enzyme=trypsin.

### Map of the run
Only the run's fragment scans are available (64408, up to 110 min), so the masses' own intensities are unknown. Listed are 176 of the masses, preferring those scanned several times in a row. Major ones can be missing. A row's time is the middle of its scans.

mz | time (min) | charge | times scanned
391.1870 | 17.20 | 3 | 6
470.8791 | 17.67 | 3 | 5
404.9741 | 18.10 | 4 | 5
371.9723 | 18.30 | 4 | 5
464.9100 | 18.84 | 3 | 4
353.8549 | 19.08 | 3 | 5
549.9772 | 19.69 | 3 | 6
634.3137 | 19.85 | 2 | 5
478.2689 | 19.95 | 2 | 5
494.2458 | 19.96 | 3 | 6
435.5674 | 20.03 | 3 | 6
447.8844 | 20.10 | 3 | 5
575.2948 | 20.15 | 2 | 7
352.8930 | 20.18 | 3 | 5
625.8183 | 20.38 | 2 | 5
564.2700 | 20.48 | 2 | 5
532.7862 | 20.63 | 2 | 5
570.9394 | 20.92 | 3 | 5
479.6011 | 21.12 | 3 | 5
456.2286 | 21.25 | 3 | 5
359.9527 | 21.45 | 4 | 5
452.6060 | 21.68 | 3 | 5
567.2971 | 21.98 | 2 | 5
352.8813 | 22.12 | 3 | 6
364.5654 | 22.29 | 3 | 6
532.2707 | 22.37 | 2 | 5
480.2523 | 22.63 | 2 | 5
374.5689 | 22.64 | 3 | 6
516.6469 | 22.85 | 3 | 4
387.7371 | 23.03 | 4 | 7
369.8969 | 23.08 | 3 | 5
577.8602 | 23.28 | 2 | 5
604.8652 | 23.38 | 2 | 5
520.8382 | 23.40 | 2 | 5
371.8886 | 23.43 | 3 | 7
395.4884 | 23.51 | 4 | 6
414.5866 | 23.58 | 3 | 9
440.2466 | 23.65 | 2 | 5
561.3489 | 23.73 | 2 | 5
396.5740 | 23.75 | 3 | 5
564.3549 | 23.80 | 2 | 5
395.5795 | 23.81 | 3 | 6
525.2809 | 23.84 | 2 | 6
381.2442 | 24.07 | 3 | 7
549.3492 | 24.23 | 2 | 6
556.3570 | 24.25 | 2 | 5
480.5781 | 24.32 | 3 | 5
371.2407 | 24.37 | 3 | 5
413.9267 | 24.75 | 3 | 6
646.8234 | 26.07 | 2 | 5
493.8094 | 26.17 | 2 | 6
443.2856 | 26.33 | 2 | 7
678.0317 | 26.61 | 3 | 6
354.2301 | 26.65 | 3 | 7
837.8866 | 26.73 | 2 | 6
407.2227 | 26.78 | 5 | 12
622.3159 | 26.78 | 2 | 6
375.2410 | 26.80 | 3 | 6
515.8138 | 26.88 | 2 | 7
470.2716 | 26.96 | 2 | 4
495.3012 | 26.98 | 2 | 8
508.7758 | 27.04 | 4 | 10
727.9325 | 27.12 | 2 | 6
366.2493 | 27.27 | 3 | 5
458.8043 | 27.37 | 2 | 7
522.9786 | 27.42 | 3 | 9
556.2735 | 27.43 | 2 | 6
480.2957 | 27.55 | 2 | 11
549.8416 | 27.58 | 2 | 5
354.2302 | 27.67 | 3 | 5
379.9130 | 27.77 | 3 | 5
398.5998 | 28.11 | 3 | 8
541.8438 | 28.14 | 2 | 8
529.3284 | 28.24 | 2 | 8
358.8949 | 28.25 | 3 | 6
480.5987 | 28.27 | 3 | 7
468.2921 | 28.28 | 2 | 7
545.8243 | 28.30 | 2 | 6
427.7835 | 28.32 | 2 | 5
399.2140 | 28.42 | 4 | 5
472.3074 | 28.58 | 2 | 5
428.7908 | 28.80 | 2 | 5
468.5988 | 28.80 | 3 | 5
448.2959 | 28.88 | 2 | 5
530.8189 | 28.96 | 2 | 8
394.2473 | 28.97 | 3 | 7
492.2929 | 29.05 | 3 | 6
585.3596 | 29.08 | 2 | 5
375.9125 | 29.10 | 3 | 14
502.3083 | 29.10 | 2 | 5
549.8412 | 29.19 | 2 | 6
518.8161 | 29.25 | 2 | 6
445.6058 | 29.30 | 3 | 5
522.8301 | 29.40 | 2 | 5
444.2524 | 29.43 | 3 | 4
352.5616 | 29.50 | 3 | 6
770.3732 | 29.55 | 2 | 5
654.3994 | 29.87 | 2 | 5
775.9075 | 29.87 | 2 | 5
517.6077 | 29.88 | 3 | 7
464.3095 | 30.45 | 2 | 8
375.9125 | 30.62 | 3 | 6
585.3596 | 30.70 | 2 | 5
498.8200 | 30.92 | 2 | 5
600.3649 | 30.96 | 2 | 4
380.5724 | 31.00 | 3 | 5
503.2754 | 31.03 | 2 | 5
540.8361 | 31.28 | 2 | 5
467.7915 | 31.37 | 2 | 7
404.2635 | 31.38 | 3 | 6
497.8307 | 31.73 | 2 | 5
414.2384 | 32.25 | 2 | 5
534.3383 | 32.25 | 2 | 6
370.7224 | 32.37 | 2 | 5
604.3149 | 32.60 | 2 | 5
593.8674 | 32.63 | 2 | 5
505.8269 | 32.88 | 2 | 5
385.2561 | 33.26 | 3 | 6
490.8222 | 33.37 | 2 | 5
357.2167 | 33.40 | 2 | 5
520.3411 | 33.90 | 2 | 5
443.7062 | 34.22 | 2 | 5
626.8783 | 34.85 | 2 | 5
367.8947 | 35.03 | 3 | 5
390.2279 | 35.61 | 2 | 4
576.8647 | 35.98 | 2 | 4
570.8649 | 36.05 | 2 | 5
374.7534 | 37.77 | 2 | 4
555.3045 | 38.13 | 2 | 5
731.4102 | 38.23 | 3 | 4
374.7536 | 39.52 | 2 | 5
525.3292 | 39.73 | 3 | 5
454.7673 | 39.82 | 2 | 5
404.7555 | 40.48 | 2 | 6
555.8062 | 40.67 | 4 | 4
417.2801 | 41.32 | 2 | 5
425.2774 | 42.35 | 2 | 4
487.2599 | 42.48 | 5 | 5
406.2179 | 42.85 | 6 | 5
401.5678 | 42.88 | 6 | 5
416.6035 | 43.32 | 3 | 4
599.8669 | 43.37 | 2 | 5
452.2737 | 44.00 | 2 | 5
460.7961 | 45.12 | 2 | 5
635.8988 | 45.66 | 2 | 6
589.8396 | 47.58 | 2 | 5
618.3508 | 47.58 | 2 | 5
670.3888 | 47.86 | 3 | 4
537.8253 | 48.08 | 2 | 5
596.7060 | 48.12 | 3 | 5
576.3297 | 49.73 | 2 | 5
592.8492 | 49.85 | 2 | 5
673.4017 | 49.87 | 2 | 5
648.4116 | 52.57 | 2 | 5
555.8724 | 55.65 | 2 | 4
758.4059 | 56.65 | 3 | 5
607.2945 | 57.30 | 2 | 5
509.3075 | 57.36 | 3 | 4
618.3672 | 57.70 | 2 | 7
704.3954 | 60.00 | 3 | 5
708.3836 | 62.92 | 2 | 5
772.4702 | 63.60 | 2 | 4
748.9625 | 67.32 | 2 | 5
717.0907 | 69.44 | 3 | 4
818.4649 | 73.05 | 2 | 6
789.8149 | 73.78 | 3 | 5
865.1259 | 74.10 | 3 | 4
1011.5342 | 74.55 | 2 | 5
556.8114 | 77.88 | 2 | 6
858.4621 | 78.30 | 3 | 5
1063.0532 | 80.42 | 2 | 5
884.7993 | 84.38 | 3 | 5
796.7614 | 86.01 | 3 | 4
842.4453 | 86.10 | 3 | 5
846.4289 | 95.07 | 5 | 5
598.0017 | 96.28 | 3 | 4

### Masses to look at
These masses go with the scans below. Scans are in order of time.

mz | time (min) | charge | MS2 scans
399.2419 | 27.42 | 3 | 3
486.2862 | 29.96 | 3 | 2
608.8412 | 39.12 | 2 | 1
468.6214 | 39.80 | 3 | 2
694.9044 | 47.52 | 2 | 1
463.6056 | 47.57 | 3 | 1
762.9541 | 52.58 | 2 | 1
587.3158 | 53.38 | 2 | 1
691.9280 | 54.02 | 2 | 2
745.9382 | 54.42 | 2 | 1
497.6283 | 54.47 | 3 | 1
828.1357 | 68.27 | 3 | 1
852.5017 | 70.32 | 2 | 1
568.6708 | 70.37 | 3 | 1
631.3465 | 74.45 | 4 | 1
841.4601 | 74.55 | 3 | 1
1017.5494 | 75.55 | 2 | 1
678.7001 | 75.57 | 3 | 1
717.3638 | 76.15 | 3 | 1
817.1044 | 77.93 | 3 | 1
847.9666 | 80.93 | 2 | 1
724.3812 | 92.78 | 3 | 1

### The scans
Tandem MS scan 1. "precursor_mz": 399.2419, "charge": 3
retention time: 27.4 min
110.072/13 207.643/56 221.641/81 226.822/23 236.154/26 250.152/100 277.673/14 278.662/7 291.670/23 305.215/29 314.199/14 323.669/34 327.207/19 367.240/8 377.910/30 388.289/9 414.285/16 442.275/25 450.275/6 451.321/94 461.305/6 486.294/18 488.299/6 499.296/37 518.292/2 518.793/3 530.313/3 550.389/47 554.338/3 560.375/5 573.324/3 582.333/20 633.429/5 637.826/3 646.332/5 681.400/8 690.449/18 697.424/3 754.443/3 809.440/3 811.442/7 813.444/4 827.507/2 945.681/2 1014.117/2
Peptide call: [Acetyl]-MVLLVM[Oxidation]K[TMTpro]
Match confidence: 45%
Lower-ranked matches: [Acetyl]-MVLLM[Oxidation]VK[TMTpro] (35%); something else (20%)
The peaks leave doubt about the order of one residue pair.
Fragment ions (first sequence): y1 (451.321); b4 (499.296); parent-CH4SO+++ (377.910); whole tag (305.215); b6-CH4SO (681.400); y3-CH4SO (633.429); y3 (697.424)

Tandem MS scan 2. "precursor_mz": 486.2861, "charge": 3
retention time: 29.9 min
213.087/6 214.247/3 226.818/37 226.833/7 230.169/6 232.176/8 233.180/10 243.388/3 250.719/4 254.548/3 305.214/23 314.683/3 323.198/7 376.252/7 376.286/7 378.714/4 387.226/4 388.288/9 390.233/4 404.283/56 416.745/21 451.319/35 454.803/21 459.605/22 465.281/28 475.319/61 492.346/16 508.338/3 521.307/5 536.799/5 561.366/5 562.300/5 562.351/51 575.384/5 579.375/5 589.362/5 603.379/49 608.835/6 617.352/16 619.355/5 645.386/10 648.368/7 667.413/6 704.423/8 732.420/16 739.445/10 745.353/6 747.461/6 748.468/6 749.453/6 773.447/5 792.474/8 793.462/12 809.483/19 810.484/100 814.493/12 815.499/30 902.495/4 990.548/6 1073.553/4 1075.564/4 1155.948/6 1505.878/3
Peptide call: no reliable match

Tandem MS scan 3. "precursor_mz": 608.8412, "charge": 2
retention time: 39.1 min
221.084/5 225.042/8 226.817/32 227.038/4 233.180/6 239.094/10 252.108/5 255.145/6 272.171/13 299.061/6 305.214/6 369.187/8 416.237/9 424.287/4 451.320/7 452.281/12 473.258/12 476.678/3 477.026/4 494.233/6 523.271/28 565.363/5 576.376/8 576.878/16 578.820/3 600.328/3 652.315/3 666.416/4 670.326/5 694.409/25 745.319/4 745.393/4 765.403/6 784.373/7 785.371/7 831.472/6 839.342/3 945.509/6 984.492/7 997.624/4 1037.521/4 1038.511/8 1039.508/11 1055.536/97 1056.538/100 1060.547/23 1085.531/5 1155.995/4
Peptide call: [TMTpro]-FIEHNPR
Match confidence: 99%
Fragment ions: y4 (523.271); b3 (694.409); y2 (272.171); b1 (452.281); b5++ (473.258); b4++ (416.237); y3-NH3 (369.187); b4 (831.472); y2-NH3 (255.145); internal IEHN (494.233); whole tag (305.214); b5 (945.509); y6 (765.403); b2 (565.363); a3 (666.416); a1 (424.287); parent-NH3++ (600.328); y5 (652.315)

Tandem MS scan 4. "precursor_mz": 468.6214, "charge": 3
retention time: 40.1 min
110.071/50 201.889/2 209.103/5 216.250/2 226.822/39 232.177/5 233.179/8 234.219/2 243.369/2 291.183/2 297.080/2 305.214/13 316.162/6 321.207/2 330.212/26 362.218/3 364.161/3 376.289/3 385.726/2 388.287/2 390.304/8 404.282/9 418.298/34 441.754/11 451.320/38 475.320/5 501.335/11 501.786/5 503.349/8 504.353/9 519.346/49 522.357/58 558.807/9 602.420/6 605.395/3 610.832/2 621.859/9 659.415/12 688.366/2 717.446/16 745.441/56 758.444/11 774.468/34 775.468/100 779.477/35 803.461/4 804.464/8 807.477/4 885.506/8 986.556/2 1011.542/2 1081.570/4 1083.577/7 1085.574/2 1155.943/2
Peptide call: [TMTpro]-ITPEHAK[TMTpro]
Match confidence: 99%
Fragment ions: y2 (522.357); b4 (745.441); immonium H (110.071); b2 (519.346); y1 (451.320); b1 (418.298); y3++ (330.212); a4 (717.446); whole tag (305.214); y3 (659.415); b5++ (441.754); b2-H2O (501.335); y5 (885.506); a1 (390.304); internal HA (209.103); internal PEH (364.161); y4-H2O++ (385.726); y6 (986.556)

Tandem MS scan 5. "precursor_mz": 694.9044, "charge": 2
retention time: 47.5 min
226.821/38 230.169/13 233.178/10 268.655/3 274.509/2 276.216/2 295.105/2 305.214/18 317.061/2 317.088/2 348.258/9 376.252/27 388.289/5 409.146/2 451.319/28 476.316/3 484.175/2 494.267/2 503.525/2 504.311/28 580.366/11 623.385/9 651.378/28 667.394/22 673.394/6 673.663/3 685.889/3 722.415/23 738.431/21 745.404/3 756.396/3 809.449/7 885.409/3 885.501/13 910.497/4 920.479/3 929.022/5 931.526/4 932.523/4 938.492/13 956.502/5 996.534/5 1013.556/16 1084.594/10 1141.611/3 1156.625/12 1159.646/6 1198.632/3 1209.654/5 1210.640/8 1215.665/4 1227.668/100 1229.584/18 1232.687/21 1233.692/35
Peptide call: [TMTpro]-AQFASEK[TMTpro]
Match confidence: 99%
Fragment ions: b2 (504.311); b3 (651.378); y1 (451.319); b1 (376.252); b4 (722.415); y3 (667.394); y4 (738.431); whole tag (305.214); y6 (1013.556); b6 (938.492); y5 (885.501); y2 (580.366); a3 (623.385); a1 (348.258); b5 (809.449); y6-NH3 (996.534); a6 (910.497); b6-H2O (920.479); a2 (476.316)

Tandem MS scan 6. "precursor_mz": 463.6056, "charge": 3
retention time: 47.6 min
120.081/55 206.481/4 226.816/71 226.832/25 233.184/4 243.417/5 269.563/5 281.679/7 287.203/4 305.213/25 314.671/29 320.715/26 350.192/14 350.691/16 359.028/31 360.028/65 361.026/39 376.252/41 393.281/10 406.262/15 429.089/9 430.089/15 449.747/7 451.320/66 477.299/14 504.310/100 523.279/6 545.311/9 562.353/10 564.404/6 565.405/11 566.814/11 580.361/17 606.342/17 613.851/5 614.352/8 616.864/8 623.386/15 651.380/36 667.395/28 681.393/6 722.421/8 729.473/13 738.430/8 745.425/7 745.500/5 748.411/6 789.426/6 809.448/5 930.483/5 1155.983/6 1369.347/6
Same neutral mass as scan 5, at another charge and at about the same time. The peaks in common include that scan's b2, b3, b4, b5, y1, y2, y3 and y4.
Peptide call: [TMTpro]-AQFASEK[TMTpro]
Match confidence: 99%
Fragment ions: b2 (504.310); y1 (451.320); immonium F (120.081); b1 (376.252); b3 (651.380); y3 (667.395); whole tag (305.213); y2 (580.361); a3 (623.386); y2-H2O (562.353); y4 (738.430); b4 (722.421); y2-H2O++ (281.679); b5 (809.448)

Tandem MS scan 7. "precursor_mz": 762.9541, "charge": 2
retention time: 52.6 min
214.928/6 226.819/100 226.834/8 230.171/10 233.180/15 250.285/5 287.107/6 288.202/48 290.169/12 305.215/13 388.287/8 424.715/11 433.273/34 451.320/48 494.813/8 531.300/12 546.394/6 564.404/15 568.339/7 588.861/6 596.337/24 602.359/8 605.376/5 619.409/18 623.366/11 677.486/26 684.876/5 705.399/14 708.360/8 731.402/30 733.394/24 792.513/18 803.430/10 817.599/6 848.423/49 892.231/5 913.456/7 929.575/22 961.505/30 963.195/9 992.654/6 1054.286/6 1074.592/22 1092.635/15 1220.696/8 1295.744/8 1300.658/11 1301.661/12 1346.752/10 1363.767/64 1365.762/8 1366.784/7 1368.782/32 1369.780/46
Peptide call: [TMTpro]-QYHDLIK[TMTpro]
Match confidence: 99%
Fragment ions: b4 (848.423); y1 (451.320); b1 (433.273); b5 (961.505); y3 (677.486); b2 (596.337); b3 (733.394); y5 (929.575); b6 (1074.592); y4 (792.513); y2 (564.404); y6 (1092.635); a3 (705.399); whole tag (305.215); b4++ (424.715); a2 (568.339); y2-H2O (546.394)

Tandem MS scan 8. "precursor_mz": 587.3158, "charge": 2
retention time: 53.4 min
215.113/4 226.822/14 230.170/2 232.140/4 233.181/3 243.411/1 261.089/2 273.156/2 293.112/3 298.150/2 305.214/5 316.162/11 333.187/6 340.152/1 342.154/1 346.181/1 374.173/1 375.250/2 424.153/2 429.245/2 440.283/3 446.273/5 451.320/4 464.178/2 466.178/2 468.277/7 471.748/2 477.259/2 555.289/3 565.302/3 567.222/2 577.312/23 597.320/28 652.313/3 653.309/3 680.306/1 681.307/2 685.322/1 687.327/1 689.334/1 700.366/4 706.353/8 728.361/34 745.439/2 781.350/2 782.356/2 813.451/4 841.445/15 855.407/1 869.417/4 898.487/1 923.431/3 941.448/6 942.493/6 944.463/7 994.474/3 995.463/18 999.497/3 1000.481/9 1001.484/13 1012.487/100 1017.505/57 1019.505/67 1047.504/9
Peptide call: [TMTpro]-YEMITGR
Match confidence: 99%
Fragment ions: b3 (728.361); b2 (597.320); y5 (577.312); b4 (841.445); y3-NH3 (316.162); y6 (706.353); b1 (468.277); y3 (333.187); b5 (942.493); y4 (446.273); whole tag (305.214); a3 (700.366); a4 (813.451); y2-NH3 (215.113); y2 (232.140); a1 (440.283); y4-NH3 (429.245); internal EMI (374.173); y6-NH3 (689.334); internal MIT (346.181)

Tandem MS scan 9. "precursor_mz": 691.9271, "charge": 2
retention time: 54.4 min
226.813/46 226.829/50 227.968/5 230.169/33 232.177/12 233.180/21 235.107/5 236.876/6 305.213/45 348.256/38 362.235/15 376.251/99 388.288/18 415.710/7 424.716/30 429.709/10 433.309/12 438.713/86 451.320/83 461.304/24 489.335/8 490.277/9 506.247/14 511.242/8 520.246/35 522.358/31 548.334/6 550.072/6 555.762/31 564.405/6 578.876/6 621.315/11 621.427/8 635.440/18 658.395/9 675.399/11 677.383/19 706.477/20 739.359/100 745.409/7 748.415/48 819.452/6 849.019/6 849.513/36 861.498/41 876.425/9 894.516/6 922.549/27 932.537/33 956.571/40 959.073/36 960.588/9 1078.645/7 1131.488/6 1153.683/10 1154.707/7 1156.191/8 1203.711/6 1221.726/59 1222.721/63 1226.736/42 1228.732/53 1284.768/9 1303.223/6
Peptide call: [TMTpro]-GVSEALAK[TMTpro]
Match confidence: 99%
Fragment ions: y1 (451.320); b5 (748.415); whole tag (305.213); b6 (861.498); b7 (932.537); y2 (522.358); y6 (922.549); b2 (461.304); y4 (706.477); b4 (677.383); y3 (635.440); b1 (362.235); a2 (433.309); b3 (548.334)

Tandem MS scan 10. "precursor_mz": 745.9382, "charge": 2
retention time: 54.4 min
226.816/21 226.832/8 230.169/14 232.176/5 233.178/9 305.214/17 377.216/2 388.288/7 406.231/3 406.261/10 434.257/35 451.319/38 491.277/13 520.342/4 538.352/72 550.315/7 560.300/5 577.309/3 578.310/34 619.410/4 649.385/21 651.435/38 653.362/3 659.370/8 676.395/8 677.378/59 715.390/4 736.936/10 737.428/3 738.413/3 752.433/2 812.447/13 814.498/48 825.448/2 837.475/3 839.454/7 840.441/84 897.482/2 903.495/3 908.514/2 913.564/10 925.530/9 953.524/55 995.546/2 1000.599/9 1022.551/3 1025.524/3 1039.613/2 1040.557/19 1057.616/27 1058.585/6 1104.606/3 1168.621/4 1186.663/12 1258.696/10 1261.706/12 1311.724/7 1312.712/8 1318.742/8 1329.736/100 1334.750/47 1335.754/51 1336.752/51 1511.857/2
Peptide call: [TMTpro]-EGSVYISK[TMTpro]
Match confidence: 99%
Fragment ions: b5 (840.441); y2 (538.352); b4 (677.378); b6 (953.524); y4 (814.498); y1 (451.319); y3 (651.435); b1 (434.257); b3 (578.310); y7 (1057.616); a4 (649.385); b7 (1040.557); whole tag (305.214); b2 (491.277); a5 (812.447); a1 (406.261); parent-H2O++ (736.936); y5 (913.564); a6 (925.530); y6 (1000.599); b4-H2O (659.370); a3 (550.315); b3-H2O (560.300); y2-H2O (520.342); b7-H2O (1022.551); parent-NH3++ (737.428); y7-H2O (1039.613)

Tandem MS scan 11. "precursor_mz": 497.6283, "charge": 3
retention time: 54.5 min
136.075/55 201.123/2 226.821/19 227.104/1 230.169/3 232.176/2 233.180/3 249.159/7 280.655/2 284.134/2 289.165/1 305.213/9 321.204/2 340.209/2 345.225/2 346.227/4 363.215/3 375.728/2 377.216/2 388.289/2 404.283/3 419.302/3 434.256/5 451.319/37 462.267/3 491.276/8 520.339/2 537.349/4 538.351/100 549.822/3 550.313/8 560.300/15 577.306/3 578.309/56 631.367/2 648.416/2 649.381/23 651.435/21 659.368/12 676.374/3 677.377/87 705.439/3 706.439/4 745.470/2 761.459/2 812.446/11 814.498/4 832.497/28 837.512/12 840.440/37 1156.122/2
Same neutral mass as scan 10, at another charge and at about the same time. The peaks in common include that scan's b2, b3, b4, b5, y1, y2, y3 and y4.
Peptide call: [TMTpro]-EGSVYISK[TMTpro]
Match confidence: 99%
Fragment ions: y2 (538.351); b4 (677.377); b3 (578.309); immonium Y (136.075); y1 (451.319); b5 (840.440); a4 (649.381); y3 (651.435); b3-H2O (560.300); b4-H2O (659.368); a5 (812.446); whole tag (305.213); b2 (491.276); a3 (550.313); b1 (434.256); y4 (814.498); y2-H2O (520.339); internal IS (201.123)

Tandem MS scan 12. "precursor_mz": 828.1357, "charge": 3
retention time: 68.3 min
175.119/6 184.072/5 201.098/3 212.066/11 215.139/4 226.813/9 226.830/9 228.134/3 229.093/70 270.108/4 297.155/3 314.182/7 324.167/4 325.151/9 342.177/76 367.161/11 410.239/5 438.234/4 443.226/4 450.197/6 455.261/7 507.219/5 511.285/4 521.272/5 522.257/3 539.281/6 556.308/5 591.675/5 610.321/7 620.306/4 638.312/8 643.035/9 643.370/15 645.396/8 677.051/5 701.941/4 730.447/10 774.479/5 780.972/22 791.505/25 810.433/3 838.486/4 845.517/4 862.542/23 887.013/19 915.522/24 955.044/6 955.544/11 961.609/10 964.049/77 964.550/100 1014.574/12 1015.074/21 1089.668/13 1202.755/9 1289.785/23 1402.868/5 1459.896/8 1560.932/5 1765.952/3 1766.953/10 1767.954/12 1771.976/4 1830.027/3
Peptide call: NNLLTPGPDTGISLQVAPSK[TMTpro]R
Match confidence: 99%
Fragment ions: y16++ iso1 (964.550); y16++ (964.049); b3 (342.177); b2 (229.093); y4 (791.505); y15++ (915.522); y9 (1289.785); y5 (862.542); y12++ (780.972); y17++ iso1 (1015.074); y14++ (887.013); y7 (1089.668); y17++ (1014.574); y16-NH3++ (955.544); internal PGPD (367.161); b2-NH3 (212.066); y6 (961.609); y11++ (730.447); y8 (1202.755); b3-NH3 (325.151); y9++ (645.396); y11 (1459.896); b4 (455.261); a3 (314.182); y16-H2O++ (955.044); b5-NH3 (539.281); y1 (175.119); b5 (556.308); y10 (1402.868); y4-NH3 (774.479); y12 (1560.932); internal LT (215.139); y13++ (838.486); y10++ (701.941); b3-H2O (324.167); y5-NH3 (845.517); b4-NH3 (438.234); internal GPD (270.108); internal NL (228.134); y15 (1830.027); a2 (201.098)

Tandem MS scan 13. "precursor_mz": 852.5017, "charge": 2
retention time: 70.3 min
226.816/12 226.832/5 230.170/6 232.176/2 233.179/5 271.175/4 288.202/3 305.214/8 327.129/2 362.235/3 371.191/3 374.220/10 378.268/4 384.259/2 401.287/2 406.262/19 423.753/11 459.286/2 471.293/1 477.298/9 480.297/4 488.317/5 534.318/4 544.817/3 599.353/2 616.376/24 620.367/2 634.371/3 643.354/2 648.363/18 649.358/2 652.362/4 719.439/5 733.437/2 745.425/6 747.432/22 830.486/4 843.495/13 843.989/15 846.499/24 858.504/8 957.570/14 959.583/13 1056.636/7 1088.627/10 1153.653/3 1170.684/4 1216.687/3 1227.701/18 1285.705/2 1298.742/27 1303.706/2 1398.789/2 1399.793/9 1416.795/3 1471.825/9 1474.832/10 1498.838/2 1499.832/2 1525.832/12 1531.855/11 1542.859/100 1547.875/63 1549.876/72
Peptide call: [TMTpro]-TAGNVVIEQSLLR
Match confidence: 99%
Fragment ions: y12 (1298.742); y5 (616.376); b6 (846.499); b5 (747.432); b1 (406.262); b4 (648.363); y11 (1227.701); parent-NH3++ (843.989); y8 (957.570); b7 (959.583); parent-H2O++ (843.495); b8 (1088.627); b2 (477.298); y7 (858.504); whole tag (305.214); y9 (1056.636); y6 (745.425); a5 (719.439); y4 (488.317); y10 (1170.684); b3 (534.318); y2-NH3 (271.175); a1 (378.268); y2 (288.202); y10-NH3 (1153.653); b11 (1416.795); b9 (1216.687); internal IEQ (371.191); b11-H2O (1398.789); b10 (1303.706); y5-NH3 (599.353); y3-NH3 (384.259); b10-H2O (1285.705); y3 (401.287); b2-H2O (459.286); a4 (620.367); y4-NH3 (471.293)

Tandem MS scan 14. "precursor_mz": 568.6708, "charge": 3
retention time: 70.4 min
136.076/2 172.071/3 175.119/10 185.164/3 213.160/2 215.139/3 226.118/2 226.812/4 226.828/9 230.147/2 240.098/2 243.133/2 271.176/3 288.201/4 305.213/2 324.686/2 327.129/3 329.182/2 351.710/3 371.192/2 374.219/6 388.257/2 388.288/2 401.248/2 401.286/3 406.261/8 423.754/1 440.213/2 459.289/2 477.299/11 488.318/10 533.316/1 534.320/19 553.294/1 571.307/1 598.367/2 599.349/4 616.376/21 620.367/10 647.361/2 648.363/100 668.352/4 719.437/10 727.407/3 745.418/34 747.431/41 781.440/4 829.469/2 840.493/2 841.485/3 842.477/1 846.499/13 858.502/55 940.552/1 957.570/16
Same neutral mass as scan 13, in a different charge state and at about the same time. Recurring here: scan 13's b6, y2, y3, y4, y5, y6, y7 and y8.
Peptide call: [TMTpro]-TAGNVVIEQSLLR
Match confidence: 99%
Fragment ions: b4 (648.363); y7 (858.502); b5 (747.431); y6 (745.418); y5 (616.376); b3 (534.320); y8 (957.570); b6 (846.499); b2 (477.299); y4 (488.318); a5 (719.437); a4 (620.367); y1 (175.119); b1 (406.261); y2 (288.201); y5-NH3 (599.349); internal IE-CO (215.139); y3 (401.286); internal VI-CO (185.164); y6-H2O (727.407); internal GN (172.071); y2-NH3 (271.176); whole tag (305.213); internal VI (213.160); b2-H2O (459.289); b6-NH3 (829.469); internal IEQ (371.192); internal IE (243.133); internal QSL (329.182); y5-H2O (598.367); y7-H2O (840.493); y8-NH3 (940.552)

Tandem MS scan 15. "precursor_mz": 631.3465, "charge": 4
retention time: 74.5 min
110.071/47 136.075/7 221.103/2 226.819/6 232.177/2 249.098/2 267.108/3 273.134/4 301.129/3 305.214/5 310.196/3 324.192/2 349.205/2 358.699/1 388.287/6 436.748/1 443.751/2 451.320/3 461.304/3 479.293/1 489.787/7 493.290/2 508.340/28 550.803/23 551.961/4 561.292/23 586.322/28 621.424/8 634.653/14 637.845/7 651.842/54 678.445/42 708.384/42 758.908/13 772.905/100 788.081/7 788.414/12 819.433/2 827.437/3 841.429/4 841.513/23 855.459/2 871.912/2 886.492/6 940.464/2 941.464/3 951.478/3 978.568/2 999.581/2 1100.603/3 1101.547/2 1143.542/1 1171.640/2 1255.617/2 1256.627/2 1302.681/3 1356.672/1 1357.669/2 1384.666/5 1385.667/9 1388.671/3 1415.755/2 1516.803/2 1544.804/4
Peptide call: [TMTpro]-GREPQLDAMLEHYGIK[TMTpro]G
Match confidence: 99%
Fragment ions: b11++ (772.905); b9++ (651.842); immonium H (110.071); b10++ (708.384); y4 (678.445); y2 (508.340); b8++ (586.322); y5 (841.513); b12+++ (561.292); b7++ (550.803); b14+++ (634.653); y3 (621.424); y6++ (489.787); immonium Y (136.075); whole tag (305.214); b12++ (841.429); b11 (1544.804); internal HY-CO (273.134); internal HY (301.129); internal EH (267.108); b7 (1100.603); b9 (1302.681); b14++ (951.478); y6 (978.568); b3++ (324.192); b8 (1171.640); internal EH-H2O (249.098); b6++ (493.290); b5-NH3 (855.459); b10 (1415.755); a11 (1516.803); b5++ (436.748)

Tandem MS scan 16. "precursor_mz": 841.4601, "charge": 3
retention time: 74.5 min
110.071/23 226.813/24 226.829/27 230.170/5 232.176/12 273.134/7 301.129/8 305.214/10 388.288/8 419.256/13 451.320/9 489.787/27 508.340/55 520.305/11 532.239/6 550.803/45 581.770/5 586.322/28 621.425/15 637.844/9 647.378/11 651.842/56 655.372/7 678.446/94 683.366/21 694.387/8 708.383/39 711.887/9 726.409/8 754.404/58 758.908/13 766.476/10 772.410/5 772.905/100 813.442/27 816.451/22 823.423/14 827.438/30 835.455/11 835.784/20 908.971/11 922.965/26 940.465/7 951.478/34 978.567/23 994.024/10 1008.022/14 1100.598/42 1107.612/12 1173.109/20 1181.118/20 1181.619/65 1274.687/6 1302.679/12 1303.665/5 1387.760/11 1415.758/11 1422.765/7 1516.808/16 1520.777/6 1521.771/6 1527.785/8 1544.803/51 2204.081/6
The same neutral mass as scan 15, in a different charge state and at about the same time. The peaks in common include that scan's b11, b11++, b14++, y2, y3, y4, y6 and y6++.
Peptide call: [TMTpro]-GREPQLDAMLEHYGIK[TMTpro]G
Match confidence: 99%
Fragment ions: b11++ (772.905); y4 (678.446); b9++ (651.842); y2 (508.340); b11 (1544.803); b7++ (550.803); b7 (1100.598); b10++ (708.383); b14++ (951.478); b8++ (586.322); y6++ (489.787); b13++ (922.965); y6 (978.567); immonium H (110.071); parent-NH3+++ (835.784); a11 (1516.808); y3 (621.425); b15++ (1008.022); b9 (1302.679); y7 (1107.612); parent-H2O+++ (835.455); b3 (647.378); b10 (1415.758); a10 (1387.760); internal YGIK[TMTpro] (766.476); y15-H2O++ (994.024); whole tag (305.214); y10++ (711.887); internal HY (301.129); b11-NH3 (1527.785); y10 (1422.765); internal HY-CO (273.134); a9 (1274.687); y11-NH3 iso1 (1521.771); y11-NH3 (1520.777)

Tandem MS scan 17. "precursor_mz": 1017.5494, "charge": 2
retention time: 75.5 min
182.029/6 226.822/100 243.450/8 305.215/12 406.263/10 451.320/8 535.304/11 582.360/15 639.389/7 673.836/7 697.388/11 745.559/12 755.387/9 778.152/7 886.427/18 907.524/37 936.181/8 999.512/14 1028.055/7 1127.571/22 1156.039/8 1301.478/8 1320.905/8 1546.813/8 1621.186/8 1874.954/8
Peptide call: [TMTpro]-TEYGMIQPIDMK[TMTpro]
Match confidence: 99%
Fragment ions: y5 (907.524); b7 (1127.571); b5 (886.427); y2 (582.360); b6 (999.512); whole tag (305.215); y3 (697.388); b2 (535.304); b1 (406.263); b4 (755.387); y1 (451.320)

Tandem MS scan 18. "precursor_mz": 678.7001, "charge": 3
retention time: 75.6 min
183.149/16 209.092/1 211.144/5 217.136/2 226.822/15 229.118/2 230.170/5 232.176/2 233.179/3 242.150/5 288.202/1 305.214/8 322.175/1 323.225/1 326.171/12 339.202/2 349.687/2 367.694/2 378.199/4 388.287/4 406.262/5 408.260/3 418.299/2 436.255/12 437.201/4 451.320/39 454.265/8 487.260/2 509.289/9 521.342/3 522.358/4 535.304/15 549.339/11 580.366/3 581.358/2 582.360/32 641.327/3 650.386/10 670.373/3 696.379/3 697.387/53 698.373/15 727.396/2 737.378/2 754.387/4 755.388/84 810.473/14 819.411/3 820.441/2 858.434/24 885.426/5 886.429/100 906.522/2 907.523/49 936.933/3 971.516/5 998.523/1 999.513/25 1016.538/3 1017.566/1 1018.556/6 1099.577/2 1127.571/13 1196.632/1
The same neutral mass as scan 17, in a different charge state and at about the same time. Recurring here: that scan's b4, b5, b6, b7, y1, y2, y3 and y5.
Peptide call: [TMTpro]-TEYGMIQPIDMK[TMTpro]
Match confidence: 99%
Fragment ions: b5 (886.429); b4 (755.388); y3 (697.387); y5 (907.523); y1 (451.320); y2 (582.360); b6 (999.513); a5 (858.434); internal PI-CO (183.149); b2 (535.304); b3 (698.373); y4 (810.473); b7 (1127.571); internal PID (326.171); y6-H2O++ (509.289); whole tag (305.214); y5++ (454.265); y6-NH3 (1018.556); internal IQ (242.150); internal PI (211.144); a6 (971.516); b1 (406.262); a3 (670.373); a7 (1099.577); internal IQP (339.202); internal ID (229.118); b4-H2O (737.378); a4 (727.396); y6-H2O (1017.566)

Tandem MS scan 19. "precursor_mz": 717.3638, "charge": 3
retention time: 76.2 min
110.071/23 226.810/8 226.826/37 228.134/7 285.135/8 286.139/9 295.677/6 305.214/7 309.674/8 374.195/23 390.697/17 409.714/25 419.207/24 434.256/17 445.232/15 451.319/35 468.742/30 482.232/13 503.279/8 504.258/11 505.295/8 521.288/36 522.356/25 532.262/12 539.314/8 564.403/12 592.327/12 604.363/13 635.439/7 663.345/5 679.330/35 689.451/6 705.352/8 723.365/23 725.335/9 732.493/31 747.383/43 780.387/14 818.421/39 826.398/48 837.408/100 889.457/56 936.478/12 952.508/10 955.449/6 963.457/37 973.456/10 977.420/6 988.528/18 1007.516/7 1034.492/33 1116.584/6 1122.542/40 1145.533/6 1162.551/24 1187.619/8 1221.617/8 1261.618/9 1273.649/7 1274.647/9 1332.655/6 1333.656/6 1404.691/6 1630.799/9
Peptide call: [TMTpro]-ESPEAAVQAHFFGNWR
Match confidence: 99%
Fragment ions: b6 (889.457); y6 (826.398); b4 (747.383); b5 (818.421); y7 (963.457); b2 (521.288); y5 (679.330); y8 (1034.492); y9 (1162.551); immonium H (110.071); b7 (988.528); b1 (434.256); y7++ (482.232); y4 (532.262); y10 (1261.618); internal HF (285.135); b2-H2O (503.279); b9 (1187.619); internal VQ (228.134); whole tag (305.214); b8 (1116.584); y9-NH3 (1145.533); y11 iso1 (1333.656); y11 (1332.655)

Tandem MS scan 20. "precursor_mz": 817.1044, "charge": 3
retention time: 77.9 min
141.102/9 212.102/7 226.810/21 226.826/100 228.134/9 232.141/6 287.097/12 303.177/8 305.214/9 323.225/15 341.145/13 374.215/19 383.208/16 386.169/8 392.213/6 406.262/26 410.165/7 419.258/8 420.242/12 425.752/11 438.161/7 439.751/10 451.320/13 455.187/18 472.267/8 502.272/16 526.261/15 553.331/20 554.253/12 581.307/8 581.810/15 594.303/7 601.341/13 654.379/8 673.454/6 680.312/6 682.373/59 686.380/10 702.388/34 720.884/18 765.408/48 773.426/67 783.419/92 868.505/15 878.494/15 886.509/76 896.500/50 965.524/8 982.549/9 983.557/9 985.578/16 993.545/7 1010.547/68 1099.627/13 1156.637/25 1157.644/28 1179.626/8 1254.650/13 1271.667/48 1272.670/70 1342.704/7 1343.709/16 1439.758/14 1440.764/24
Peptide call: [TMTpro]-TFETINPAN[Deamidated]GNVLATVQAAGR
Match confidence: 95%
Fragment ions: b4 (783.419); y9 (886.509); y13 iso1 (1272.670); b6 (1010.547); y8 (773.426); b3 (682.373); b5 (896.500); y13 (1271.667); b4-H2O (765.408); y7 (702.388); y12 iso1 (1157.644); b1 (406.262); y12 (1156.637); y15 iso1 (1440.764); b2 (553.331); y4 (374.215); internal PAN[Deamidated]GN (455.187); y10 (985.578); y5 (502.272); y9-H2O (868.505); b5-H2O (878.494); y15 (1439.758); y11 (1099.627); y6 (601.341); y13-NH3 (1254.650); internal PAN[Deamidated]G (341.145); internal PAN[Deamidated]GNV (554.253); internal N[Deamidated]GN (287.097); a6 iso1 (983.557); internal IN (228.134); a6 (982.549); whole tag (305.214); internal N[Deamidated]GNV (386.169); y3 (303.177); a3 (654.379); y14 (1342.704); internal NP (212.102); y2 (232.141)

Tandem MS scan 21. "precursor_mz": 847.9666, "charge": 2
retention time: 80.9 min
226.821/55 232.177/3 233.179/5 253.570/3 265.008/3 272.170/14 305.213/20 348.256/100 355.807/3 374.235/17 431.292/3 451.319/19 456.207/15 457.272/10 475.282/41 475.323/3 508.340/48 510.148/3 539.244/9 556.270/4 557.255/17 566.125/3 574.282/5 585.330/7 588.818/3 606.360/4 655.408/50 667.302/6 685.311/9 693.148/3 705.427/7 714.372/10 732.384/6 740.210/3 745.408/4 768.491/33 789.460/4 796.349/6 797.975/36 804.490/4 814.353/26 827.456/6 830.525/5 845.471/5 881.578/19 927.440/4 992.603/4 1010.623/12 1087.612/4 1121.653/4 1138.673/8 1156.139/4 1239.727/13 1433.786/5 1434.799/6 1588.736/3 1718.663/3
Peptide call: [TMTpro]-C[Trioxidation]TQELLFGK[TMTpro]
Match confidence: 90%
Fragment ions: y3 (655.408); y2 (508.340); y4 (768.491); b4 (814.353); whole tag (305.213); y1 (451.319); y5 (881.578); b2 (557.255); b1 (456.207); y8 (1239.727); y6 (1010.623); b2-H2O (539.244); b3 (685.311); y7 (1138.673); b3-H2O (667.302); b4-H2O (796.349); y7-NH3 (1121.653); b5 (927.440); y6-H2O (992.603)

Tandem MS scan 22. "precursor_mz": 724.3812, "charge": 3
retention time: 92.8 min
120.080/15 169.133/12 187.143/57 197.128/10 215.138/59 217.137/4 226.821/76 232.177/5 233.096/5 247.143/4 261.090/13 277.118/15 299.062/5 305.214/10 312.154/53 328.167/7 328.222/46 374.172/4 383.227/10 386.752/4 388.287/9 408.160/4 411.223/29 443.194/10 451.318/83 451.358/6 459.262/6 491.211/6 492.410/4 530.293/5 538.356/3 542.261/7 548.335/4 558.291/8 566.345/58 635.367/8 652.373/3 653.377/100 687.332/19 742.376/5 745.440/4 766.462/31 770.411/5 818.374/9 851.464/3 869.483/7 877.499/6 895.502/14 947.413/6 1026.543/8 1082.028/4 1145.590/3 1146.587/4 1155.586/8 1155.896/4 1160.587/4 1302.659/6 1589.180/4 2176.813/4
Peptide call: TIIMPVDVFEMELSDK[TMTpro]
Match confidence: 99%
Fragment ions: y3 (653.377); y1 (451.318); b2 (215.138); y2 (566.345); a2 (187.143); internal PVD (312.154); b3 (328.222); y4 (766.462); internal PVDV (411.223); internal PVDVFE (687.332); immonium F (120.080); internal FE (277.118); y5 (895.502); internal EM (261.090); internal MPVD (443.194); whole tag (305.214); b2-H2O (197.128); internal PVDVF (558.291); y7 (1155.586); y3-H2O (635.367); y6 (1026.543); internal MPV (328.167); b8 (869.483); y8 (1302.659); y5-H2O (877.499); b4 (459.262); internal DVFE (491.211); internal EM-CO (233.096); b7 (770.411); internal FEM (408.160); internal VF (247.143); b10 iso1 (1146.587); y2-H2O (548.335); internal MEL (374.172); b8-H2O (851.464); b10 (1145.590)

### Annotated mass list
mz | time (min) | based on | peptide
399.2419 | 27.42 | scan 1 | [Acetyl]-MVLLVM[Oxidation]K[TMTpro] (only a guess)
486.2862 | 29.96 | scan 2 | unlabelled
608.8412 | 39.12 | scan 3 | [TMTpro]-FIEHNPR
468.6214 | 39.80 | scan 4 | [TMTpro]-ITPEHAK[TMTpro]
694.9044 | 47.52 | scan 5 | [TMTpro]-AQFASEK[TMTpro]
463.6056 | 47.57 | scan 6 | [TMTpro]-AQFASEK[TMTpro]
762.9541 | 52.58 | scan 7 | [TMTpro]-QYHDLIK[TMTpro]
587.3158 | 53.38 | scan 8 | [TMTpro]-YEMITGR
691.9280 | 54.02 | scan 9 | [TMTpro]-GVSEALAK[TMTpro]
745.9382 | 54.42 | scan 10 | [TMTpro]-EGSVYISK[TMTpro]
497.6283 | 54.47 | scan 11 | [TMTpro]-EGSVYISK[TMTpro]
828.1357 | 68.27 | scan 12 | NNLLTPGPDTGISLQVAPSK[TMTpro]R
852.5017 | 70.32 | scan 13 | [TMTpro]-TAGNVVIEQSLLR
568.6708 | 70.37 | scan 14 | [TMTpro]-TAGNVVIEQSLLR
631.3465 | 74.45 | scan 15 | [TMTpro]-GREPQLDAMLEHYGIK[TMTpro]G
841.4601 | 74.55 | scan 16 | [TMTpro]-GREPQLDAMLEHYGIK[TMTpro]G
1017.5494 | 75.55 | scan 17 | [TMTpro]-TEYGMIQPIDMK[TMTpro]
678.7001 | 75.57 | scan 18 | [TMTpro]-TEYGMIQPIDMK[TMTpro]
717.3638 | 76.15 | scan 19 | [TMTpro]-ESPEAAVQAHFFGNWR
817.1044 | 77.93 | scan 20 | [TMTpro]-TFETINPAN[Deamidated]GNVLATVQAAGR
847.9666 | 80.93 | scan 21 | [TMTpro]-C[Trioxidation]TQELLFGK[TMTpro]
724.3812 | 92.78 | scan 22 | TIIMPVDVFEMELSDK[TMTpro]